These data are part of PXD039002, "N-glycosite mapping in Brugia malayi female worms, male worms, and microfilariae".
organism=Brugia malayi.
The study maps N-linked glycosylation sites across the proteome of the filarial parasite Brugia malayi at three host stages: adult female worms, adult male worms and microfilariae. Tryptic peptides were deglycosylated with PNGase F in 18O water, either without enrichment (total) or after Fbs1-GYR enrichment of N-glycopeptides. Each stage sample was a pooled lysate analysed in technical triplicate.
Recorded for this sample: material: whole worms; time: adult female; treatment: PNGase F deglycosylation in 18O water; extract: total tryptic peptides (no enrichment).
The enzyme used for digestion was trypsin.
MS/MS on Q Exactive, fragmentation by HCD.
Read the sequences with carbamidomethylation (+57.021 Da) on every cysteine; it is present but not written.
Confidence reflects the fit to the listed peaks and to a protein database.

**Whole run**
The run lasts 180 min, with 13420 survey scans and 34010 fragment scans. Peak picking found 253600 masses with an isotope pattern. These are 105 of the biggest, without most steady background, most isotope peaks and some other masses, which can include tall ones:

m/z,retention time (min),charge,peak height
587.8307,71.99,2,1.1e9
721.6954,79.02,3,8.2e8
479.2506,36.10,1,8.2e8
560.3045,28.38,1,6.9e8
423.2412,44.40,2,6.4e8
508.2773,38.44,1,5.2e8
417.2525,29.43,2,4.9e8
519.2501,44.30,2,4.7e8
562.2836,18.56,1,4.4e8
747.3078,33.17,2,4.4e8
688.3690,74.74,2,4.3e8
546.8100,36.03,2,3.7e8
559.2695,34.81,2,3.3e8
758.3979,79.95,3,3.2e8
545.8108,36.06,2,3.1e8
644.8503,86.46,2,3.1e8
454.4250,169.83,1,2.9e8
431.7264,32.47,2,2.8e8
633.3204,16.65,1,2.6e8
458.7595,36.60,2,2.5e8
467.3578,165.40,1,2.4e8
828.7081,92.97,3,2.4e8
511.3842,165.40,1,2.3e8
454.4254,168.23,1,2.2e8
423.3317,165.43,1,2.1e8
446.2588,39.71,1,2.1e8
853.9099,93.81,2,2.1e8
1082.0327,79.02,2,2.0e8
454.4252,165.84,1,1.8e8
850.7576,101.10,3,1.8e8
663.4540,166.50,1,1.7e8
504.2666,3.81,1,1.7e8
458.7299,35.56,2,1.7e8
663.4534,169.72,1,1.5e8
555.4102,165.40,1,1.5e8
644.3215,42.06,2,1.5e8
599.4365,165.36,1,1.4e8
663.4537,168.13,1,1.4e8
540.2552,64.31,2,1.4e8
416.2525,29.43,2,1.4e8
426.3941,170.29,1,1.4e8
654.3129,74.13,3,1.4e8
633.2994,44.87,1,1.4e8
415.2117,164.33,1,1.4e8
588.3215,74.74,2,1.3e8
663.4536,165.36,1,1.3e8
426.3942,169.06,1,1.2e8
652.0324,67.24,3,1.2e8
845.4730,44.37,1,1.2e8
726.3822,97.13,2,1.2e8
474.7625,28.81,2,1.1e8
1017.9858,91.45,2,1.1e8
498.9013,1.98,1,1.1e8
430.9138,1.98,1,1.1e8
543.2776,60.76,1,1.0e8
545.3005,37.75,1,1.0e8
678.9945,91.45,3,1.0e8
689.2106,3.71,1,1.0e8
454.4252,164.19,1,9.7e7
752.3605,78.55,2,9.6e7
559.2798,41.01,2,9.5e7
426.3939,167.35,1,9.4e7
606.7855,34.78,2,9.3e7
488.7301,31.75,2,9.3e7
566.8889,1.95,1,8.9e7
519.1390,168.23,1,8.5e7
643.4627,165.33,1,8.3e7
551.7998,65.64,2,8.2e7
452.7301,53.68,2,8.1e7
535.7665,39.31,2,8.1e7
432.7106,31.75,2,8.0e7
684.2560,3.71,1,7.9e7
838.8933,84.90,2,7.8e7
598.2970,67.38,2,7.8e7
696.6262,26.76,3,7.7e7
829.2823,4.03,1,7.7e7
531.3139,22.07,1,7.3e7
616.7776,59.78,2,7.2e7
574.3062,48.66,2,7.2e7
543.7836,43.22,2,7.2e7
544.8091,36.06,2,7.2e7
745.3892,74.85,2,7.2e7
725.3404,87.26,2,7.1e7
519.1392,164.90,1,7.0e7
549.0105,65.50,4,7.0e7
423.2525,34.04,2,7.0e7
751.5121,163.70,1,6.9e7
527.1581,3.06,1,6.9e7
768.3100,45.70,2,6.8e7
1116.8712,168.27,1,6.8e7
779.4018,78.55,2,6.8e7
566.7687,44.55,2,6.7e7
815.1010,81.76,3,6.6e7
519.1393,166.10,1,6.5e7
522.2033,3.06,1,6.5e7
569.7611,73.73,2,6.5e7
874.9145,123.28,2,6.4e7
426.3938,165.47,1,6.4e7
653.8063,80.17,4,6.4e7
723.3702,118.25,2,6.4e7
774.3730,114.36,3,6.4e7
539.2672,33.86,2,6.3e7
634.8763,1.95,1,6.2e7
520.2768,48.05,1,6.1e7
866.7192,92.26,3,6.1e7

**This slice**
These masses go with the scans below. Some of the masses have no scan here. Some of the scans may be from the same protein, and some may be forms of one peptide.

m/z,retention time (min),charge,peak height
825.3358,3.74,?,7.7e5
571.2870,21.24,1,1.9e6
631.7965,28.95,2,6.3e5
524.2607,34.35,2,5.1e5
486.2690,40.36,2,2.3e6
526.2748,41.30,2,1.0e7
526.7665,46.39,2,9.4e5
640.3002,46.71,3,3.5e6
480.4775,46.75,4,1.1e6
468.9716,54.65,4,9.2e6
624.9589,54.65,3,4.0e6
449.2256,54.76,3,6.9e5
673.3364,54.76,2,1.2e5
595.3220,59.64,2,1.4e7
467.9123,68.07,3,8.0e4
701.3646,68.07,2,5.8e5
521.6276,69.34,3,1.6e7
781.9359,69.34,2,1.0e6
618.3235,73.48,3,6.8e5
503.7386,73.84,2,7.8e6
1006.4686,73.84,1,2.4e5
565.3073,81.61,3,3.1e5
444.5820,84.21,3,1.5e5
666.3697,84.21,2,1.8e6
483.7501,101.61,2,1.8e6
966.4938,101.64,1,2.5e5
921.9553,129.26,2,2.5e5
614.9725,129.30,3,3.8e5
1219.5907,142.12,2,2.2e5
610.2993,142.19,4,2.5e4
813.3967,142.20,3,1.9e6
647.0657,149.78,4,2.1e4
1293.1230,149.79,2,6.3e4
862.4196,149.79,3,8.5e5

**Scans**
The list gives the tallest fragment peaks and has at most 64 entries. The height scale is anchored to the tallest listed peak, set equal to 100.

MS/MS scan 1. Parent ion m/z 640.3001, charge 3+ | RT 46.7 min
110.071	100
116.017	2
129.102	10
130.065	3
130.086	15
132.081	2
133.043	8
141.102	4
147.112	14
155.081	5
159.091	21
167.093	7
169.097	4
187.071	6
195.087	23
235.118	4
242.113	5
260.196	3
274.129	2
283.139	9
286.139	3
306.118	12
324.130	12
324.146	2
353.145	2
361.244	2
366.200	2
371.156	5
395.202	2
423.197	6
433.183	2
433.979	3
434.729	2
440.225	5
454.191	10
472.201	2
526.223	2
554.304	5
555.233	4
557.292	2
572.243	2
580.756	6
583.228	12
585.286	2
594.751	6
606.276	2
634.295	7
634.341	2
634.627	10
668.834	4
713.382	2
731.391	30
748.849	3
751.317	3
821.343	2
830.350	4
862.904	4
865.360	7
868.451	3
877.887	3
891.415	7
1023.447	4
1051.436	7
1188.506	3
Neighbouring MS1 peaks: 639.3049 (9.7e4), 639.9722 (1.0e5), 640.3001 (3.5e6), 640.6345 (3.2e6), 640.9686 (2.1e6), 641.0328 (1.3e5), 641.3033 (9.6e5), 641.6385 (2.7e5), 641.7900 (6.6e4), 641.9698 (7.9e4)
Top candidate: HGEVCPANWHPGSETIK
P(correct): 99%
Protein: Peroxiredoxin 2 (tsa-2, Q17172)
Labelled peaks: 110.071 = imm. H, 129.102 = y(1)-H2O, 130.086 = y(1)-NH3, 133.043 = imm. C(cam), 141.102 = internal PA-CO, 147.112 = y(1), 155.081 = internal PG, 159.091 = imm. W, 167.093 = a(2), 169.097 = internal PA, 187.071 = internal GE, 195.087 = b(2), 235.118 = internal HP, 242.113 = internal PGS, 260.196 = y(2), 283.139 = internal PAN, 286.139 = internal GEV, 306.118 = b(3)-H2O, 324.130 = b(3), 324.146 = internal WH, 361.244 = y(3), 366.200 = y(7)²⁺, 371.156 = internal PGSE, 395.202 = a(4), 423.197 = b(4), 433.183 = b(8)²⁺, 434.729 = y(8)²⁺, 472.201 = internal PGSET, 526.223 = b(9)²⁺, 555.233 = a(5), 583.228 = b(5), 585.286 = internal PGSETI, 594.751 = b(10)²⁺, 606.276 = internal PANWH, 634.295 = p-H2O³⁺, 634.341 = y(6), 634.627 = p-NH3³⁺, 668.834 = y(12)²⁺, 713.382 = y(7)-H2O, 731.391 = y(7), 748.849 = y(13)²⁺, 751.317 = b(7), 821.343 = b(15)-H2O²⁺, 830.350 = b(15)²⁺, 862.904 = y(15)²⁺, 865.360 = b(8), 868.451 = y(8), 877.887 = b(16)-H2O²⁺, 891.415 = y(16)²⁺, 1023.447 = a(9), 1051.436 = b(9), 1188.506 = b(10)

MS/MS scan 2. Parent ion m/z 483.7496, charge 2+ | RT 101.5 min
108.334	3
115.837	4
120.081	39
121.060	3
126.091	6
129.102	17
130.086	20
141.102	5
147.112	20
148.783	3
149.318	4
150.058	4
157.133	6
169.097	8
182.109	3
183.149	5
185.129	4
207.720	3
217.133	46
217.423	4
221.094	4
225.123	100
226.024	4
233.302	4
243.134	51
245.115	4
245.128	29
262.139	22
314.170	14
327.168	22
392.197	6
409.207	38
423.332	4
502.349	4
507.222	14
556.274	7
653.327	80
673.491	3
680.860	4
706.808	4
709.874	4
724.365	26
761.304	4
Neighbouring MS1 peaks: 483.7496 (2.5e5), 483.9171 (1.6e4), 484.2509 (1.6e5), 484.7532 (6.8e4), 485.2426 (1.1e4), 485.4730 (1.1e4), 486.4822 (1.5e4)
Top candidate: (+42.01)-SLAPFFDK
P(correct): 99%
Protein: BMA-OIG-2 (Bma-oig-2, A0A0K0JN47)
Labelled peaks: 120.081 = imm. F, 129.102 = y(1)-H2O, 130.086 = y(1)-NH3, 141.102 = internal AP-CO, 147.112 = y(1), 157.133 = internal LA-CO, 169.097 = internal AP, 185.129 = internal LA, 217.133 = internal PF-CO, 225.123 = b(2)-H2O, 243.134 = b(2), 245.115 = y(2)-NH3, 245.128 = internal PF, 262.139 = y(2), 314.170 = b(3), 327.168 = y(5)²⁺, 392.197 = internal PFF, 409.207 = y(3), 507.222 = internal PFFD, 556.274 = y(4), 653.327 = y(5), 724.365 = y(6)

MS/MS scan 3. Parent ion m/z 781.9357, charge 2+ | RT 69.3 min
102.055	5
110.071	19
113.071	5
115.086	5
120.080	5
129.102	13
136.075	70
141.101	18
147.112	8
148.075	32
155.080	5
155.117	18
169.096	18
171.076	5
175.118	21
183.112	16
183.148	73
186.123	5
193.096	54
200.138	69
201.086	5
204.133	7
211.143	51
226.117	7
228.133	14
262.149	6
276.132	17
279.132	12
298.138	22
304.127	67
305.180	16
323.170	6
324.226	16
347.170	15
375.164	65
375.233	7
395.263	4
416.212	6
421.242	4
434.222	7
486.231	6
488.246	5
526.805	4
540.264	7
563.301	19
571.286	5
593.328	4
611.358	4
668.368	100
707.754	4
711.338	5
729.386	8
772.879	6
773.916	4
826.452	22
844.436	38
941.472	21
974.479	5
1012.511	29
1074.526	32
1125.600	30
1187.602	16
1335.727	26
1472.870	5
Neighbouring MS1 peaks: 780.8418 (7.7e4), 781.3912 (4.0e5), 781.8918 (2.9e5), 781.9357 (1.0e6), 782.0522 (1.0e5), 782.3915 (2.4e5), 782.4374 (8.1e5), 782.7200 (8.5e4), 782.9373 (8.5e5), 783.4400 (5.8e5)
Top candidate: NIPILADTNHVISR
P(correct): 99%
Protein: a variant or close relative of Peroxiredoxin 2 (tsa-2, Q17172)
Labelled peaks: 110.071 = imm. H, 175.118 = y(1), 200.138 = a(2), 228.133 = b(2), 262.149 = y(2), 324.226 = internal IPI, 375.233 = y(3), 395.263 = internal PILA, 421.242 = b(4)-NH3, 563.301 = y(10)²⁺, 611.358 = y(5), 668.368 = y(12)²⁺, 826.452 = y(7), 941.472 = y(8), 1012.511 = y(9), 1125.600 = y(10), 1335.727 = y(12)

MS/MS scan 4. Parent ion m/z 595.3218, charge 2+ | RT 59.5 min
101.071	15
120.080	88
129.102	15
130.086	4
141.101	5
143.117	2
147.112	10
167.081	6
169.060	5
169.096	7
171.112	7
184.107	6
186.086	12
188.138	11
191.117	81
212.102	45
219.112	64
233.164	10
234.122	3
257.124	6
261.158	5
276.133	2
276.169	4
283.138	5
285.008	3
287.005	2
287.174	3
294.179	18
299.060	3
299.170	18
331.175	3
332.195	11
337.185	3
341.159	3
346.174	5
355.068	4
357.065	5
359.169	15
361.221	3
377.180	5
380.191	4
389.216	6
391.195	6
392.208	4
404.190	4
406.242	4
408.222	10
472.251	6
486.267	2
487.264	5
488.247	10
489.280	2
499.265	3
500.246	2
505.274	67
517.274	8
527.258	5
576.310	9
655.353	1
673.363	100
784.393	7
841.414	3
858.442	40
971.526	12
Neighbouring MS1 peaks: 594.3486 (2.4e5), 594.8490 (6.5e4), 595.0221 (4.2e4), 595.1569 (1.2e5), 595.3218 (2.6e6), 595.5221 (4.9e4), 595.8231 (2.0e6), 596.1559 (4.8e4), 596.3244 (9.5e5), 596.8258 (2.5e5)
Top candidate: AFIGQPAPNFK
P(correct): 99%
Protein: Peroxiredoxin 2 (tsa-2, Q17172)
Labelled peaks: 101.071 = imm. Q, 120.080 = imm. F, 129.102 = y(1)-H2O, 130.086 = y(1)-NH3, 141.101 = internal PA-CO, 143.117 = internal IG-CO, 147.112 = y(1), 169.096 = internal PA, 171.112 = internal IG, 184.107 = internal PN-CO, 186.086 = internal GQ, 191.117 = a(2), 212.102 = internal PN, 219.112 = b(2), 233.164 = internal FI-CO, 261.158 = internal FI, 276.169 = y(2)-H2O, 283.138 = internal GQP, 294.179 = y(2), 299.170 = internal IGQ, 332.195 = b(3), 337.185 = y(6)²⁺, 359.169 = internal PNF, 361.221 = a(4), 380.191 = internal PAPN, 389.216 = b(4), 391.195 = y(3)-NH3, 408.222 = y(3), 486.267 = y(9)²⁺, 487.264 = y(4)-H2O, 488.247 = y(4)-NH3, 489.280 = a(5), 499.265 = b(5)-H2O, 500.246 = b(5)-NH3, 505.274 = y(4), 517.274 = b(5), 527.258 = internal PAPNF, 576.310 = y(5), 673.363 = y(6), 784.393 = y(7)-NH3, 841.414 = y(8)-NH3, 858.442 = y(8), 971.526 = y(9)

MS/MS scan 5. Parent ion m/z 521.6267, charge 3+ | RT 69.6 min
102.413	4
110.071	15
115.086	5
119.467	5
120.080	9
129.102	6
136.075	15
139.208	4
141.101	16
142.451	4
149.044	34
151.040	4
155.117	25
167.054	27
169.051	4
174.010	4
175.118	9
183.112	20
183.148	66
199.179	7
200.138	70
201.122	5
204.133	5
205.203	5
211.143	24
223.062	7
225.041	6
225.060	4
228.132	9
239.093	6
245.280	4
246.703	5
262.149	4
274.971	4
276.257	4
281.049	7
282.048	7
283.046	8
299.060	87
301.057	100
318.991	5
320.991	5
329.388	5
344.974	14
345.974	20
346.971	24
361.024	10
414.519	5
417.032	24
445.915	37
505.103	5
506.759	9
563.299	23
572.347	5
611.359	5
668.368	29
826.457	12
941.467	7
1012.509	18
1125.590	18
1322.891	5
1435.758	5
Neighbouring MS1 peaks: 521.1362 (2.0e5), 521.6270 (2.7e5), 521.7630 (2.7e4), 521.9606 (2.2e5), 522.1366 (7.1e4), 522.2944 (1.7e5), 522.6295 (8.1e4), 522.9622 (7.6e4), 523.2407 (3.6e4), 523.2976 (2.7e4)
Same neutral mass as scan 3, at another charge and at about the same time. Recurring here: scan 3's y(1), y(2), y(5), y(8), y(9), y(10), y(10)²⁺ and y(12)²⁺.
Top candidate: NIPILADTNHVISR
P(correct): 99%
Protein: a variant or close relative of Peroxiredoxin 2 (tsa-2, Q17172)
Labelled peaks: 110.071 = imm. H, 175.118 = y(1), 200.138 = a(2), 228.132 = b(2), 262.149 = y(2), 445.915 = y(12)³⁺, 506.759 = y(9)²⁺, 563.299 = y(10)²⁺, 611.359 = y(5), 668.368 = y(12)²⁺, 941.467 = y(8), 1012.509 = y(9), 1125.590 = y(10)

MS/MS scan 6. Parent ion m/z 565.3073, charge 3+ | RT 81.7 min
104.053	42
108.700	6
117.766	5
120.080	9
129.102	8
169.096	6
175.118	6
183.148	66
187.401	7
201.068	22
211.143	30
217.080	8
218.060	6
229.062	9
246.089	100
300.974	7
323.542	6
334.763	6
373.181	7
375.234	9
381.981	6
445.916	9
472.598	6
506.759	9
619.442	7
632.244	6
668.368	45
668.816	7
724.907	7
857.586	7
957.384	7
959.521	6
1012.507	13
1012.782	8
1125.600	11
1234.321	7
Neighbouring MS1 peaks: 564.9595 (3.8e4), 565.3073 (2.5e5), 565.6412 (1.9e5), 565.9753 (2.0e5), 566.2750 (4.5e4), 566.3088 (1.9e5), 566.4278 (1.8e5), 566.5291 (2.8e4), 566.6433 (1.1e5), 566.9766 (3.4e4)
Against scan 5, this peptide measures about 131.04 Da heavier. Recurring here: scan 5's y(1), y(9), y(9)²⁺, y(10), y(12)²⁺ and y(12)³⁺.
Top candidate: MNIPILADTNHVISR
P(correct): 90%
Protein: a variant or close relative of Peroxiredoxin 2 (tsa-2, Q17172)
Labelled peaks: 104.053 = imm. M, 175.118 = y(1), 183.148 = internal IP-CO, 211.143 = internal IP, 217.080 = internal DT, 229.062 = b(2)-NH3, 246.089 = b(2), 375.234 = y(3), 445.916 = y(12)³⁺, 506.759 = y(9)²⁺, 668.368 = y(12)²⁺, 724.907 = y(13)²⁺, 1012.507 = y(9), 1125.600 = y(10)

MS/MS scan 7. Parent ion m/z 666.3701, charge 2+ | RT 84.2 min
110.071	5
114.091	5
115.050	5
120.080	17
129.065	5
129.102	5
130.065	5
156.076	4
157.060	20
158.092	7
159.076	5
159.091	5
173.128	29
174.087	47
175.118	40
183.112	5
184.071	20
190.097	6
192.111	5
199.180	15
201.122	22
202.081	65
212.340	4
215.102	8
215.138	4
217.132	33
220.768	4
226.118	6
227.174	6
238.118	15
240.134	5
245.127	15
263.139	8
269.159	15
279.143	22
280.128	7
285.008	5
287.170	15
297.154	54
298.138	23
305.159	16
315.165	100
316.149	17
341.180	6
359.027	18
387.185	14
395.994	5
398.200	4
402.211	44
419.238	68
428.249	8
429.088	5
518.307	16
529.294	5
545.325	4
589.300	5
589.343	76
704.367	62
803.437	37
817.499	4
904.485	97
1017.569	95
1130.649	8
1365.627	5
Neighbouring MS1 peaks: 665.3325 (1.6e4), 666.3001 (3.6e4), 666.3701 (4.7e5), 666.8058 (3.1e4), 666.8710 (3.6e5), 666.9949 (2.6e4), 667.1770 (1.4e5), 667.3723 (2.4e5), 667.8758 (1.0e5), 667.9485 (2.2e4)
Top candidate: NSIITVDAVPFR
P(correct): 99%
Protein: 40S ribosomal protein S8 (bma-rps-8, A0A0K0J019)
Labelled peaks: 120.080 = imm. F, 158.092 = y(1)-NH3, 173.128 = internal SI-CO, 174.087 = a(2), 175.118 = y(1), 183.112 = internal SI-H2O, 184.071 = b(2)-H2O, 199.180 = internal II-CO, 201.122 = internal SI, 202.081 = b(2), 215.102 = internal VD, 215.138 = internal IT, 217.132 = internal PF-CO, 227.174 = internal II, 245.127 = internal PF, 287.170 = a(3), 297.154 = b(3)-H2O, 298.138 = b(3)-NH3, 305.159 = y(2)-NH3, 315.165 = b(3), 316.149 = internal TVD, 387.185 = internal TVDA, 402.211 = y(3)-NH3, 419.238 = y(3), 428.249 = b(4), 518.307 = y(4), 529.294 = b(5), 589.343 = y(5), 704.367 = y(6), 803.437 = y(7), 904.485 = y(8), 1017.569 = y(9), 1130.649 = y(10)

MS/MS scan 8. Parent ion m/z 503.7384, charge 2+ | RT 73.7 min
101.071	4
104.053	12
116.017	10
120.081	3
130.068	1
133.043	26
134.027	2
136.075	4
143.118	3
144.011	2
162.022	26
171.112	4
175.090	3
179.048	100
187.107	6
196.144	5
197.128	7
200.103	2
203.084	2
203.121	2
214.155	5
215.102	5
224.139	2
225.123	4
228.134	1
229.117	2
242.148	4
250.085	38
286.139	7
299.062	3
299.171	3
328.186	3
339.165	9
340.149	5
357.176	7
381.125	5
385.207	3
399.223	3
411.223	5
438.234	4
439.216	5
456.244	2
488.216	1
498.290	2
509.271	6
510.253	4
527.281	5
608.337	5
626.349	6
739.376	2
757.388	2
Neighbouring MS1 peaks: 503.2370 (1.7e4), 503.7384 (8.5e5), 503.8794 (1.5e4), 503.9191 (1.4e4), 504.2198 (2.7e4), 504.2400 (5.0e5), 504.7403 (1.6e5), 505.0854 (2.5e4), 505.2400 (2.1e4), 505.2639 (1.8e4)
Top candidate: QLDVAVMAC
P(correct): 99%
Protein: Peroxiredoxin 2 (tsa-2, Q17172)
Labelled peaks: 101.071 = a(1), 104.053 = imm. M, 133.043 = imm. C(cam), 143.118 = internal VA-CO, 171.112 = internal VA, 175.090 = internal MA-CO, 179.048 = y(1), 187.107 = internal DV-CO, 203.084 = internal MA, 214.155 = a(2), 215.102 = internal DV, 224.139 = b(2)-H2O, 225.123 = b(2)-NH3, 229.117 = internal LD, 242.148 = b(2), 250.085 = y(2), 286.139 = internal DVA, 328.186 = internal LDV, 339.165 = b(3)-H2O, 340.149 = b(3)-NH3, 357.176 = b(3), 381.125 = y(3), 385.207 = internal DVAV, 399.223 = internal LDVA, 438.234 = b(4)-H2O, 439.216 = b(4)-NH3, 456.244 = b(4), 509.271 = b(5)-H2O, 510.253 = b(5)-NH3, 527.281 = b(5), 608.337 = b(6)-H2O, 626.349 = b(6), 739.376 = b(7)-H2O, 757.388 = b(7)

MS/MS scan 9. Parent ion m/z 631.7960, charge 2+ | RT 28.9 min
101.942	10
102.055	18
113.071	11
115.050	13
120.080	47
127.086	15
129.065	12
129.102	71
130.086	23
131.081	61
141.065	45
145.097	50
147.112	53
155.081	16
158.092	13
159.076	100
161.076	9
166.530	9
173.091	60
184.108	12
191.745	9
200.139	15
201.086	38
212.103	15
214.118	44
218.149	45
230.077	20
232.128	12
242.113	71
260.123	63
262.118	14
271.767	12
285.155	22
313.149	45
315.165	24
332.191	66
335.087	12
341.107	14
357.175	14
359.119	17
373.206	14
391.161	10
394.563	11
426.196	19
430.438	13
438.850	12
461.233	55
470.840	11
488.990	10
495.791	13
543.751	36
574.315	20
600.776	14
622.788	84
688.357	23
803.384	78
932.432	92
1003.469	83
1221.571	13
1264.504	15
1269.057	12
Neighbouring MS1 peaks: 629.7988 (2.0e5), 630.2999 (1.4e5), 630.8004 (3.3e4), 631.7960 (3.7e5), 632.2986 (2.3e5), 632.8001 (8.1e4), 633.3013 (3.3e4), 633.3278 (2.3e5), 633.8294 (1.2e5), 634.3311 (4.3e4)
Top candidate: TGTAEDNLENAK
P(correct): 99%
Protein: BMA-PLST-1 (Bma-plst-1, A0A0H5S723)
Labelled peaks: 102.055 = imm. E, 129.102 = y(1)-H2O, 130.086 = y(1)-NH3, 131.081 = a(2), 141.065 = b(2)-H2O, 145.097 = internal TA-CO, 147.112 = y(1), 155.081 = internal TA-H2O, 159.076 = b(2), 173.091 = internal TA, 200.139 = y(2)-H2O, 201.086 = internal AE, 218.149 = y(2), 230.077 = internal DN, 232.128 = a(3), 242.113 = b(3)-H2O, 260.123 = b(3), 313.149 = b(4)-H2O, 315.165 = y(3)-NH3, 332.191 = y(3), 341.107 = internal EDN-H2O, 357.175 = internal NLE, 359.119 = internal EDN, 461.233 = y(4), 543.751 = y(10)-H2O²⁺, 574.315 = y(5), 622.788 = p-H2O²⁺, 688.357 = y(6), 803.384 = y(7), 932.432 = y(8), 1003.469 = y(9)

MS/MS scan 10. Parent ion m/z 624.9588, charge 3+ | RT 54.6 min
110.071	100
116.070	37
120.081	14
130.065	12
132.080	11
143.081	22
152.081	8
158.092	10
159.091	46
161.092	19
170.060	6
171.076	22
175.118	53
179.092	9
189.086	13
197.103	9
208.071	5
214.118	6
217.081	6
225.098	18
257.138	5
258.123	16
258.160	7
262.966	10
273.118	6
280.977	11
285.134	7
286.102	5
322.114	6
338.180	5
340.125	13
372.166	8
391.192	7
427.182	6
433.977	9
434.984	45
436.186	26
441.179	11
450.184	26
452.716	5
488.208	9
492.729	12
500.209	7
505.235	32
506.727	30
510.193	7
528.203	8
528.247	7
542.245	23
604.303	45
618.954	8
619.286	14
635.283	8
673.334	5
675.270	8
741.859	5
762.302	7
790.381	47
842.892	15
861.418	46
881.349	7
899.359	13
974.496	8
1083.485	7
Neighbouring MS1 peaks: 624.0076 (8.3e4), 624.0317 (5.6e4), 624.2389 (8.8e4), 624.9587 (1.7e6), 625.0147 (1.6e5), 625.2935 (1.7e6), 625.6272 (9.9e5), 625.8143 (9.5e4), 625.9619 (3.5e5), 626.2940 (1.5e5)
Top candidate: STDSHFSHLAWVNTDR
P(correct): 99%
Protein: Peroxiredoxin 2 (tsa-2, Q17172)
Labelled peaks: 110.071 = imm. H, 120.081 = imm. F, 158.092 = y(1)-NH3, 159.091 = imm. W, 161.092 = a(2), 171.076 = b(2)-H2O, 175.118 = y(1), 189.086 = b(2), 197.103 = internal SH-CO, 214.118 = internal VN, 217.081 = internal TD, 225.098 = internal SH, 257.138 = internal HF-CO, 258.123 = internal AW, 273.118 = y(2)-NH3, 285.134 = internal HF, 286.102 = b(3)-H2O, 322.114 = internal DSH-H2O, 338.180 = internal SHL, 340.125 = internal DSH, 372.166 = internal SHF, 391.192 = y(3), 441.179 = b(8)-H2O²⁺, 450.184 = b(8)²⁺, 488.208 = y(4)-NH3, 500.209 = a(5), 505.235 = y(4), 506.727 = b(9)²⁺, 510.193 = b(5)-H2O, 528.203 = b(5), 542.245 = b(10)²⁺, 604.303 = y(5), 618.954 = p-H2O³⁺, 619.286 = p-NH3³⁺, 635.283 = b(11)²⁺, 673.334 = y(11)²⁺, 675.270 = b(6), 741.859 = y(12)²⁺, 762.302 = b(7), 790.381 = y(6), 842.892 = y(14)²⁺, 861.418 = y(7), 881.349 = b(8)-H2O, 899.359 = b(8), 974.496 = y(8), 1083.485 = b(10)

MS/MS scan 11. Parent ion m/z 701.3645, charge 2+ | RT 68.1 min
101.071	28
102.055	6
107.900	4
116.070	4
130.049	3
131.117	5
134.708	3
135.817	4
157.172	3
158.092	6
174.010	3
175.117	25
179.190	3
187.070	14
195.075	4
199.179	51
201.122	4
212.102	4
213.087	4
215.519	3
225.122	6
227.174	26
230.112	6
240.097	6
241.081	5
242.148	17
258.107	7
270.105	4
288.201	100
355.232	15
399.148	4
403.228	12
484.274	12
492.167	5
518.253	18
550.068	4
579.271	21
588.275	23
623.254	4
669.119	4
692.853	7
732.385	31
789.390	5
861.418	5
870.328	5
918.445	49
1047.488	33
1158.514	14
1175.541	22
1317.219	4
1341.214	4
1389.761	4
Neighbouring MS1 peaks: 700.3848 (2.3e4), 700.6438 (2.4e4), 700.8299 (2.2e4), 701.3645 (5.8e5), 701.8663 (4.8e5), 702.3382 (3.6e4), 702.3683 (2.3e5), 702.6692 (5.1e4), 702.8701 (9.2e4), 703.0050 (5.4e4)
Top candidate: LLQEGETLDDLR
P(correct): 99%
Protein: BMA-PLST-1 (Bma-plst-1, A0A0H5S723)
Labelled peaks: 101.071 = imm. Q, 102.055 = imm. E, 158.092 = y(1)-NH3, 175.117 = y(1), 187.070 = internal EG, 199.179 = a(2), 227.174 = b(2), 230.112 = internal QE-CO, 240.097 = internal QE-H2O, 242.148 = internal LQ, 258.107 = internal QE, 288.201 = y(2), 355.232 = b(3), 403.228 = y(3), 484.274 = b(4), 518.253 = y(4), 579.271 = y(10)-H2O²⁺, 588.275 = y(10)²⁺, 692.853 = p-NH3²⁺, 732.385 = y(6), 861.418 = y(7), 918.445 = y(8), 1047.488 = y(9), 1158.514 = y(10)-NH3, 1175.541 = y(10)

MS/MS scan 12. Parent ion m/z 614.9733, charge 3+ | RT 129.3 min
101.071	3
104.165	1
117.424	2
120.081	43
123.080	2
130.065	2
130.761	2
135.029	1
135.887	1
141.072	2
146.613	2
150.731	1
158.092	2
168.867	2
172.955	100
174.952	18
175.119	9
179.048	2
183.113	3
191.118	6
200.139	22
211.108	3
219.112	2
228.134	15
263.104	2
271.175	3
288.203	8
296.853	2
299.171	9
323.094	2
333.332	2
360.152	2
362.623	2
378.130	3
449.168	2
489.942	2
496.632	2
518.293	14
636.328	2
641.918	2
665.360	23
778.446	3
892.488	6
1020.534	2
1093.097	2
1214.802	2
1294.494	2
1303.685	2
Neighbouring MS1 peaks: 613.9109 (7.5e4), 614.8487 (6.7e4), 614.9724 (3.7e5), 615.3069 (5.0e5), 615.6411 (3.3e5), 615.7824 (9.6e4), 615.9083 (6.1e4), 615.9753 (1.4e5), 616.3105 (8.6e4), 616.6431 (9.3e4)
Top candidate: NLAFDDFQNLFTELR
P(correct): 99%
Protein: BMA-PLST-1 (Bma-plst-1, A0A0H5S723)
Labelled peaks: 101.071 = imm. Q, 120.081 = imm. F, 158.092 = y(1)-NH3, 175.119 = y(1), 191.118 = internal AF-CO, 200.139 = a(2), 211.108 = b(2)-NH3, 219.112 = internal AF, 228.134 = b(2), 263.104 = internal FD, 271.175 = a(3), 288.203 = y(2), 299.171 = b(3), 378.130 = internal FDD, 449.168 = internal AFDD, 518.293 = y(4), 665.360 = y(5), 778.446 = y(6), 892.488 = y(7)

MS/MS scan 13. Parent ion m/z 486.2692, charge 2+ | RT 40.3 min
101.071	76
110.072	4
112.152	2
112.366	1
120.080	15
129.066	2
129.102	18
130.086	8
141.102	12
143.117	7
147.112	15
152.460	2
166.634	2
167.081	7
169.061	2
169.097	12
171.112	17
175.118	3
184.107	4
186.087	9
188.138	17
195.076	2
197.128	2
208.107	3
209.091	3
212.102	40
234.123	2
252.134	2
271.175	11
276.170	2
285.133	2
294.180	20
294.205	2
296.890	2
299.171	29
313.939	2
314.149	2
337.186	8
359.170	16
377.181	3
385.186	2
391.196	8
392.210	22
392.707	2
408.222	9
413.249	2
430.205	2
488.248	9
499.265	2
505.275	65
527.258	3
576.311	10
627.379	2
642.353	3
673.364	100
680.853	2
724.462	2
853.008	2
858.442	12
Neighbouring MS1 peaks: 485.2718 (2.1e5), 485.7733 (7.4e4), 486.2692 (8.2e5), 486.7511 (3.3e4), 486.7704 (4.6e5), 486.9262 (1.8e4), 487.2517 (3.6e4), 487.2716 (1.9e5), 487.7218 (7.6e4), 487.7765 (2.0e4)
Relative to scan 4, this peptide measures about 218.11 Da lighter. Recurring here: scan 4's y(1), y(2), y(3), y(4), y(5), y(6), y(6)²⁺ and y(8). Shifted by that mass: scan 4's b(4) to 171.112 (b(2) here), b(5) to 299.171 (b(3) here).
Top candidate: IGQPAPNFK
P(correct): 99%
Protein: Peroxiredoxin 2 (tsa-2, Q17172)
Labelled peaks: 101.071 = imm. Q, 120.080 = imm. F, 129.102 = y(1)-H2O, 130.086 = y(1)-NH3, 141.102 = internal PA-CO, 143.117 = a(2), 147.112 = y(1), 169.097 = internal PA, 171.112 = b(2), 184.107 = internal PN-CO, 186.087 = internal GQ, 212.102 = internal PN, 271.175 = a(3), 276.170 = y(2)-H2O, 294.180 = y(2), 299.171 = b(3), 337.186 = y(6)²⁺, 359.170 = internal PNF, 391.196 = y(3)-NH3, 408.222 = y(3), 430.205 = internal APNF, 488.248 = y(4)-NH3, 505.275 = y(4), 527.258 = internal PAPNF, 576.311 = y(5), 673.364 = y(6), 858.442 = y(8)

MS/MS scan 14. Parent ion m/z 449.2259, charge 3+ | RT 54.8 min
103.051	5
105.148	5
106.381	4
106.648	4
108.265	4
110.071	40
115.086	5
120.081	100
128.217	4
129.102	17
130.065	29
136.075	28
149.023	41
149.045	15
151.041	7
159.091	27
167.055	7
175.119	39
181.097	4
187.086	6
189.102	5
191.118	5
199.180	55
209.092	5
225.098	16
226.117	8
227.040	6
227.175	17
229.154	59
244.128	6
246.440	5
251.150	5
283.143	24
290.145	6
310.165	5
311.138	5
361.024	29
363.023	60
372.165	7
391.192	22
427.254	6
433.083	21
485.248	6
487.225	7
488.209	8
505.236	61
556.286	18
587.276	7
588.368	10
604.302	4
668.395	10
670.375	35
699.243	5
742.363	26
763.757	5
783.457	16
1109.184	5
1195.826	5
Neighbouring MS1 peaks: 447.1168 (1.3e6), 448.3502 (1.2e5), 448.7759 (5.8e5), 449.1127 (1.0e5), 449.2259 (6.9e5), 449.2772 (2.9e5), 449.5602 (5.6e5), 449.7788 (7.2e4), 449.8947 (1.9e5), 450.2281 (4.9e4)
Relative to scan 10, this peptide measures about 527.20 Da lighter. Recurring here: that scan's y(1), y(3), y(4) and y(5). Moved by the same mass: scan 10's b(8) to 372.165 (b(3) here), b(10) to 556.286 (b(5) here).
Top candidate: FSHLAWVNTDR
P(correct): 99%
Protein: Peroxiredoxin 2 (tsa-2, Q17172)
Labelled peaks: 110.071 = imm. H, 120.081 = imm. F, 159.091 = imm. W, 175.119 = y(1), 290.145 = y(2), 372.165 = b(3), 391.192 = y(3), 485.248 = b(4), 487.225 = y(4)-H2O, 488.209 = y(4)-NH3, 505.236 = y(4), 556.286 = b(5), 587.276 = y(5)-NH3, 604.302 = y(5), 742.363 = b(6)

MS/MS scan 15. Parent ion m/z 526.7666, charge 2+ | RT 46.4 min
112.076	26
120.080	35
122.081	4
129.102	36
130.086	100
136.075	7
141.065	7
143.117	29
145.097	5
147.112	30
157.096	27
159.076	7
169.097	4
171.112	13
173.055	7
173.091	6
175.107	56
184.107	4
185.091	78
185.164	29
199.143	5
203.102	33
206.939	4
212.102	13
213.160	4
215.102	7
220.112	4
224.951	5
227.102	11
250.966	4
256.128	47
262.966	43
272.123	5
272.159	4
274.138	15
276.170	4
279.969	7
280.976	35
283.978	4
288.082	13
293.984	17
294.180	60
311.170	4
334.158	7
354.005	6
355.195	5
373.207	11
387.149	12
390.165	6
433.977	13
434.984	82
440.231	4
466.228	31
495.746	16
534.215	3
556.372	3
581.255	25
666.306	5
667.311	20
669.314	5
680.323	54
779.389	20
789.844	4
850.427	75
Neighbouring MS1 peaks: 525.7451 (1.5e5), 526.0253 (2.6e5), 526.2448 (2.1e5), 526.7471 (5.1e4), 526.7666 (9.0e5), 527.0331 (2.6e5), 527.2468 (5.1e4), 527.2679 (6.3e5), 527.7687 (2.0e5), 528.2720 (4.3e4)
Top candidate: TTAVVN(+0.98)GDFK
P(correct): 99%
Protein: Peroxiredoxin 2 (tsa-2, Q17172)
Labelled peaks: 120.080 = imm. F, 129.102 = y(1)-H2O, 130.086 = y(1)-NH3, 143.117 = internal AV-CO, 145.097 = internal TA-CO, 147.112 = y(1), 171.112 = internal AV, 173.055 = internal N(+0.98)G, 173.091 = internal TA, 175.107 = a(2), 185.091 = b(2)-H2O, 199.143 = internal VV, 203.102 = b(2), 215.102 = internal VN(+0.98), 256.128 = b(3)-H2O, 272.123 = internal VN(+0.98)G, 272.159 = internal TAV, 274.138 = b(3), 276.170 = y(2)-H2O, 288.082 = internal N(+0.98)GD, 294.180 = y(2), 355.195 = b(4)-H2O, 373.207 = b(4), 387.149 = internal VN(+0.98)GD, 466.228 = y(4), 581.255 = y(5), 680.323 = y(6), 779.389 = y(7), 850.427 = y(8)

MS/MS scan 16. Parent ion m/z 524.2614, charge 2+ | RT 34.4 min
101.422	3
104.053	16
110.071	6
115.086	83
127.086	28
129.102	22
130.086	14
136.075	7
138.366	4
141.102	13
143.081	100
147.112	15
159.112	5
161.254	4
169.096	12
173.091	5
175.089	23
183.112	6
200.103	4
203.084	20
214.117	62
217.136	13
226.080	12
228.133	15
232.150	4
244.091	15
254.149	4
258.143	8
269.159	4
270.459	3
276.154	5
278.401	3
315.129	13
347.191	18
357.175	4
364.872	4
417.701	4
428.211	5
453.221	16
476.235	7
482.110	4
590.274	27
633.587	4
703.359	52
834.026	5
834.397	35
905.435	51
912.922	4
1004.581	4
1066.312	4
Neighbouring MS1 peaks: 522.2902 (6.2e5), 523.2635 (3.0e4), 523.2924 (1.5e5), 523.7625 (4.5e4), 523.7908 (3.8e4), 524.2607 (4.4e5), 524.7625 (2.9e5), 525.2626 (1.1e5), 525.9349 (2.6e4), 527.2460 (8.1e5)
Top candidate: AAAMLNEAEK
P(correct): 99%
Protein: BMA-PLST-1 (Bma-plst-1, A0A0H5S723)
Labelled peaks: 104.053 = imm. M, 115.086 = a(2), 129.102 = y(1)-H2O, 130.086 = y(1)-NH3, 143.081 = b(2), 147.112 = y(1), 175.089 = internal AM-CO, 203.084 = internal AM, 214.117 = b(3), 226.080 = internal NE-H2O, 228.133 = internal LN, 244.091 = internal NE, 258.143 = y(2)-H2O, 276.154 = y(2), 315.129 = internal NEA, 347.191 = y(3), 357.175 = internal LNE, 417.701 = y(7)²⁺, 428.211 = internal LNEA, 453.221 = y(8)²⁺, 476.235 = y(4), 590.274 = y(5), 703.359 = y(6), 834.397 = y(7), 905.435 = y(8)

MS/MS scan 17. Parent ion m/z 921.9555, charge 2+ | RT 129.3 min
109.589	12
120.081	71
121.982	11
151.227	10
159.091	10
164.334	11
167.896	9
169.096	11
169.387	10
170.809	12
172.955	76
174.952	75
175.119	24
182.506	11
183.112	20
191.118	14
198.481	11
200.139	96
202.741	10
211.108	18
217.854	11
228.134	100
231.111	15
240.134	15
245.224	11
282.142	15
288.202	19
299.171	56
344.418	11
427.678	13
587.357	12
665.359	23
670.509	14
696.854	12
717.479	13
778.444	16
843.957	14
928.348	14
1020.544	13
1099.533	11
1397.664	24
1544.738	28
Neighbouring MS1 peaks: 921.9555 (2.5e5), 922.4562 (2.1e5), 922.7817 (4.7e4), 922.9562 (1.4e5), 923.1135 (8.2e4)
Same neutral mass as scan 12, in a different charge state and at about the same time. The peaks in common include that scan's b(2), b(3), y(1), y(2), y(5) and y(6).
Top candidate: NLAFDDFQNLFTELR
P(correct): 99%
Protein: BMA-PLST-1 (Bma-plst-1, A0A0H5S723)
Labelled peaks: 120.081 = imm. F, 175.119 = y(1), 200.139 = a(2), 211.108 = b(2)-NH3, 228.134 = b(2), 282.142 = b(3)-NH3, 288.202 = y(2), 299.171 = b(3), 665.359 = y(5), 778.444 = y(6), 1020.544 = y(8), 1397.664 = y(11), 1544.738 = y(12)

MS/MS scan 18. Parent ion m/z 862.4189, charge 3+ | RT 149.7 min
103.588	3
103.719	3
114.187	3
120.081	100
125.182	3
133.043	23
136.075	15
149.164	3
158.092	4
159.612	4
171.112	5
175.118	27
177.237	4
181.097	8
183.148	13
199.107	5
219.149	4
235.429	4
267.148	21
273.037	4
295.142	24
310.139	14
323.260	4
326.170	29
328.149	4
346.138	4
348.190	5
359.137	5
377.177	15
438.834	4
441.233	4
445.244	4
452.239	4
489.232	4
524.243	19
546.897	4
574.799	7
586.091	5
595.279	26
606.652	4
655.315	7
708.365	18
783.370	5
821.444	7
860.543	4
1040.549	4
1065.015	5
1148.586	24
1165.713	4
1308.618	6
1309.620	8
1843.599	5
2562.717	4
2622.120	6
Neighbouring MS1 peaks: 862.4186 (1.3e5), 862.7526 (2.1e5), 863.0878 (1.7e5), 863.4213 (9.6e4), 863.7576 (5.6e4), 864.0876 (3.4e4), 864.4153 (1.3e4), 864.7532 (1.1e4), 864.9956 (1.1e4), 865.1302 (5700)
Top candidate: FFYPLDFTFVCPTEIIAFSDR
P(correct): 99%
Protein: a variant or close relative of Peroxiredoxin 2 (tsa-2, Q17172)
Labelled peaks: 120.081 = imm. F, 133.043 = imm. C(cam), 136.075 = imm. Y, 158.092 = y(1)-NH3, 171.112 = internal PT-CO, 175.118 = y(1), 181.097 = internal PT-H2O, 199.107 = internal PT, 267.148 = a(2), 295.142 = b(2), 310.139 = internal PTE-H2O, 326.170 = internal PLD, 328.149 = internal PTE, 348.190 = internal TFV, 359.137 = internal CPT, 377.177 = y(3), 441.233 = internal PTEI, 489.232 = internal YPLD, 524.243 = y(4), 574.799 = y(10)²⁺, 595.279 = y(5), 708.365 = y(6), 783.370 = b(6), 821.444 = y(7), 1148.586 = y(10), 1308.618 = y(11), 1309.620 = y(11) M+1

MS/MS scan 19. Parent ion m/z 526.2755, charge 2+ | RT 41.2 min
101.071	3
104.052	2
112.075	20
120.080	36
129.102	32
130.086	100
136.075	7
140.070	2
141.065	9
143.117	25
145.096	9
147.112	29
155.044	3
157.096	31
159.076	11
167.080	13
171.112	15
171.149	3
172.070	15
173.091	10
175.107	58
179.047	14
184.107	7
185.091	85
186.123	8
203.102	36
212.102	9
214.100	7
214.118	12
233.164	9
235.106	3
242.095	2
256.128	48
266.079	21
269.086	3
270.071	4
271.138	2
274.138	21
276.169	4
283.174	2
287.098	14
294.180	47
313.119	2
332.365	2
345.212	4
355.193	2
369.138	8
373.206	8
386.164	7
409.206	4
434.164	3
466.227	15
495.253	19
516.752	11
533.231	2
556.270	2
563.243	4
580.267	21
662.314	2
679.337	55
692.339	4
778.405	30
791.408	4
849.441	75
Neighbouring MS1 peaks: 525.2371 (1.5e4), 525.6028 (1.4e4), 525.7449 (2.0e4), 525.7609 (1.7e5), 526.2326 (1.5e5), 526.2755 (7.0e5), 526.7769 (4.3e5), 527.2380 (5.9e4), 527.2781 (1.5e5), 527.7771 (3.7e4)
Against scan 15, this peptide measures about 0.98 Da lighter. Shared peaks include scan 15's b(2), b(3), b(4), y(1), y(2) and y(4). Shifted by that mass: that scan's y(5) to 580.267, y(6) to 679.337, y(7) to 778.405, y(8) to 849.441.
Top candidate: TTAVVNGDFK
P(correct): 99%
Protein: Peroxiredoxin 2 (tsa-2, Q17172)
Labelled peaks: 120.080 = imm. F, 129.102 = y(1)-H2O, 130.086 = y(1)-NH3, 143.117 = internal AV-CO, 145.096 = internal TA-CO, 147.112 = y(1), 171.112 = internal AV, 172.070 = internal NG, 173.091 = internal TA, 175.107 = a(2), 185.091 = b(2)-H2O, 186.123 = internal VN-CO, 203.102 = b(2), 214.118 = internal VN, 256.128 = b(3)-H2O, 271.138 = internal VNG, 274.138 = b(3), 276.169 = y(2)-H2O, 287.098 = internal NGD, 294.180 = y(2), 345.212 = a(4), 355.193 = b(4)-H2O, 373.206 = b(4), 386.164 = internal VNGD, 409.206 = y(3), 434.164 = internal NGDF, 466.227 = y(4), 563.243 = y(5)-NH3, 580.267 = y(5), 662.314 = y(6)-NH3, 679.337 = y(6), 778.405 = y(7), 849.441 = y(8)

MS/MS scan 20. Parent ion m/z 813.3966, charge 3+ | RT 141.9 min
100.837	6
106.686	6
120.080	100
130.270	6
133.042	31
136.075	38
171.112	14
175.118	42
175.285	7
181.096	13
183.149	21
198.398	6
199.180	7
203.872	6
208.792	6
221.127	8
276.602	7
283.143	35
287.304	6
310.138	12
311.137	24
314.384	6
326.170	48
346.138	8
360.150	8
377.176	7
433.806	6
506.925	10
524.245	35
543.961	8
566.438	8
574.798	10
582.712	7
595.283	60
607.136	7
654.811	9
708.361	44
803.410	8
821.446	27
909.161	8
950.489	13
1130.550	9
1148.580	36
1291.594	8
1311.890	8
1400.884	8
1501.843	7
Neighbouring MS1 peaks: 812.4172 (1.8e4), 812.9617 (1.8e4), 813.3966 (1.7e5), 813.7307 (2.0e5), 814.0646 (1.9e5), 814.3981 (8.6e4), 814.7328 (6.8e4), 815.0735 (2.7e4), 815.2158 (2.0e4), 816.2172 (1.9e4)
Against scan 18, this peptide measures about 147.07 Da lighter. Recurring here: that scan's y(1), y(3), y(4), y(5), y(6), y(7), y(10) and y(10)²⁺.
Top candidate: FYPLDFTFVCPTEIIAFSDR
P(correct): 99%
Protein: Peroxiredoxin 2 (tsa-2, Q17172)
Labelled peaks: 120.080 = imm. F, 133.042 = imm. C(cam), 136.075 = imm. Y, 175.118 = y(1), 283.143 = a(2), 311.137 = b(2), 326.170 = internal PLD, 360.150 = y(3)-NH3, 377.176 = y(3), 524.245 = y(4), 574.798 = y(10)²⁺, 595.283 = y(5), 654.811 = y(11)²⁺, 708.361 = y(6), 821.446 = y(7), 950.489 = y(8), 1130.550 = b(9), 1148.580 = y(10), 1291.594 = y(11)-NH3

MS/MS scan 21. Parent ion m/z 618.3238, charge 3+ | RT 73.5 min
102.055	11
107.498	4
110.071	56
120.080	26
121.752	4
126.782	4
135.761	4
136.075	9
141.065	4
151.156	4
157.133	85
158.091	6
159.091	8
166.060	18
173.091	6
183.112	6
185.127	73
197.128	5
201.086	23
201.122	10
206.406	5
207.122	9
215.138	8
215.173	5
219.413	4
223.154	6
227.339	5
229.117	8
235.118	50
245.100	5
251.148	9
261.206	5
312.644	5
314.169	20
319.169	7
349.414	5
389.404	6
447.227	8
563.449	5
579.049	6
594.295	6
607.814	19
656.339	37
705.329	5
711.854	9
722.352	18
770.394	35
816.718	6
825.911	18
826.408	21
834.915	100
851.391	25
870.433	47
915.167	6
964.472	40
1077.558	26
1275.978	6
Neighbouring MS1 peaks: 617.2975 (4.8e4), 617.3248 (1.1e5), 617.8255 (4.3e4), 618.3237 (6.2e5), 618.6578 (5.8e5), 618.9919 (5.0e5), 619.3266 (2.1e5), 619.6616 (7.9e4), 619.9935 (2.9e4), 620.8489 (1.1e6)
Top candidate: LAEVEPHLIEQFQSGR
P(correct): 99%
Protein: 40S ribosomal protein S8 (bma-rps-8, A0A0K0J019)
Labelled peaks: 102.055 = imm. E, 110.071 = imm. H, 120.080 = imm. F, 157.133 = a(2), 158.091 = y(1)-NH3, 173.091 = internal AE-CO, 185.127 = b(2), 201.086 = internal AE, 201.122 = internal EV-CO, 207.122 = internal PH-CO, 223.154 = internal HL-CO, 229.117 = internal EV, 235.118 = internal PH, 251.148 = internal HL, 314.169 = b(3), 319.169 = y(3), 447.227 = y(4), 594.295 = y(5), 607.814 = y(10)²⁺, 656.339 = y(11)²⁺, 705.329 = y(6)-NH3, 711.854 = y(12)-H2O²⁺, 722.352 = y(6), 770.394 = y(13)²⁺, 825.911 = y(14)-H2O²⁺, 826.408 = y(14)-NH3²⁺, 834.915 = y(14)²⁺, 851.391 = y(7), 870.433 = y(15)²⁺, 964.472 = y(8), 1077.558 = y(9)

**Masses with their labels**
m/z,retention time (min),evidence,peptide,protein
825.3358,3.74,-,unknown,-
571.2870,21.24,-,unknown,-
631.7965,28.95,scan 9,TGTAEDNLENAK,Bma-plst-1
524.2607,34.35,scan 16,AAAMLNEAEK,Bma-plst-1
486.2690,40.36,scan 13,IGQPAPNFK,tsa-2
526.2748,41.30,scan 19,TTAVVNGDFK,tsa-2
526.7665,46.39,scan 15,TTAVVN(+0.98)GDFK,tsa-2
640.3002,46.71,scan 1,HGEVCPANWHPGSETIK,tsa-2
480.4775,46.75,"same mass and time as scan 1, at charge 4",HGEVCPANWHPGSETIK,tsa-2
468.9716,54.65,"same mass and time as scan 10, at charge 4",STDSHFSHLAWVNTDR,tsa-2
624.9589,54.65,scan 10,STDSHFSHLAWVNTDR,tsa-2
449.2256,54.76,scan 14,FSHLAWVNTDR,tsa-2
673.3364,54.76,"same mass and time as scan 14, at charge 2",FSHLAWVNTDR,tsa-2
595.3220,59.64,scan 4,AFIGQPAPNFK,tsa-2
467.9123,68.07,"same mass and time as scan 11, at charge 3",LLQEGETLDDLR,Bma-plst-1
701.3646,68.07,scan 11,LLQEGETLDDLR,Bma-plst-1
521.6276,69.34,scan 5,NIPILADTNHVISR,a variant or close relative of tsa-2
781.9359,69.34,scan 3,NIPILADTNHVISR,a variant or close relative of tsa-2
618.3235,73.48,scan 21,LAEVEPHLIEQFQSGR,bma-rps-8
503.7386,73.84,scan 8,QLDVAVMAC,tsa-2
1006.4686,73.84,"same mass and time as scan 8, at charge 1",QLDVAVMAC,tsa-2
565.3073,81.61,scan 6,MNIPILADTNHVISR,a variant or close relative of tsa-2
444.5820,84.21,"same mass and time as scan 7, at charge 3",NSIITVDAVPFR,bma-rps-8
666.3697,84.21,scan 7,NSIITVDAVPFR,bma-rps-8
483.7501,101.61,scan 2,(+42.01)-SLAPFFDK,Bma-oig-2
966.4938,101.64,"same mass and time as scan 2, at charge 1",(+42.01)-SLAPFFDK,Bma-oig-2
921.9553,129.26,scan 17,NLAFDDFQNLFTELR,Bma-plst-1
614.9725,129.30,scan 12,NLAFDDFQNLFTELR,Bma-plst-1
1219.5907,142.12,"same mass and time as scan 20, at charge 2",FYPLDFTFVCPTEIIAFSDR,tsa-2
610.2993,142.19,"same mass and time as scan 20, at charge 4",FYPLDFTFVCPTEIIAFSDR,tsa-2
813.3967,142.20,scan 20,FYPLDFTFVCPTEIIAFSDR,tsa-2
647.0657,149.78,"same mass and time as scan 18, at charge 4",FFYPLDFTFVCPTEIIAFSDR,a variant or close relative of tsa-2
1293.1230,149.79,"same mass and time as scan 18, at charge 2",FFYPLDFTFVCPTEIIAFSDR,a variant or close relative of tsa-2
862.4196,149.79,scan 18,FFYPLDFTFVCPTEIIAFSDR,a variant or close relative of tsa-2

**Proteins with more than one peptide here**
- Scans 1, 3, 4, 5, 6, 8, 10, 13, 14, 15, 18, 19 and 20: 11 peptides of Peroxiredoxin 2 (tsa-2, Q17172) or of its close relatives.
- Scans 7 and 21: 2 peptides of 40S ribosomal protein S8 (bma-rps-8, A0A0K0J019). These scans cover residues 99-110 and 155-170 of its 208 residues.
- Scans 9, 11, 12, 16 and 17: 4 peptides of BMA-PLST-1 (Bma-plst-1, A0A0H5S723). These scans cover residues 114-128, 299-310, 376-385 and 613-624 of its 681 residues.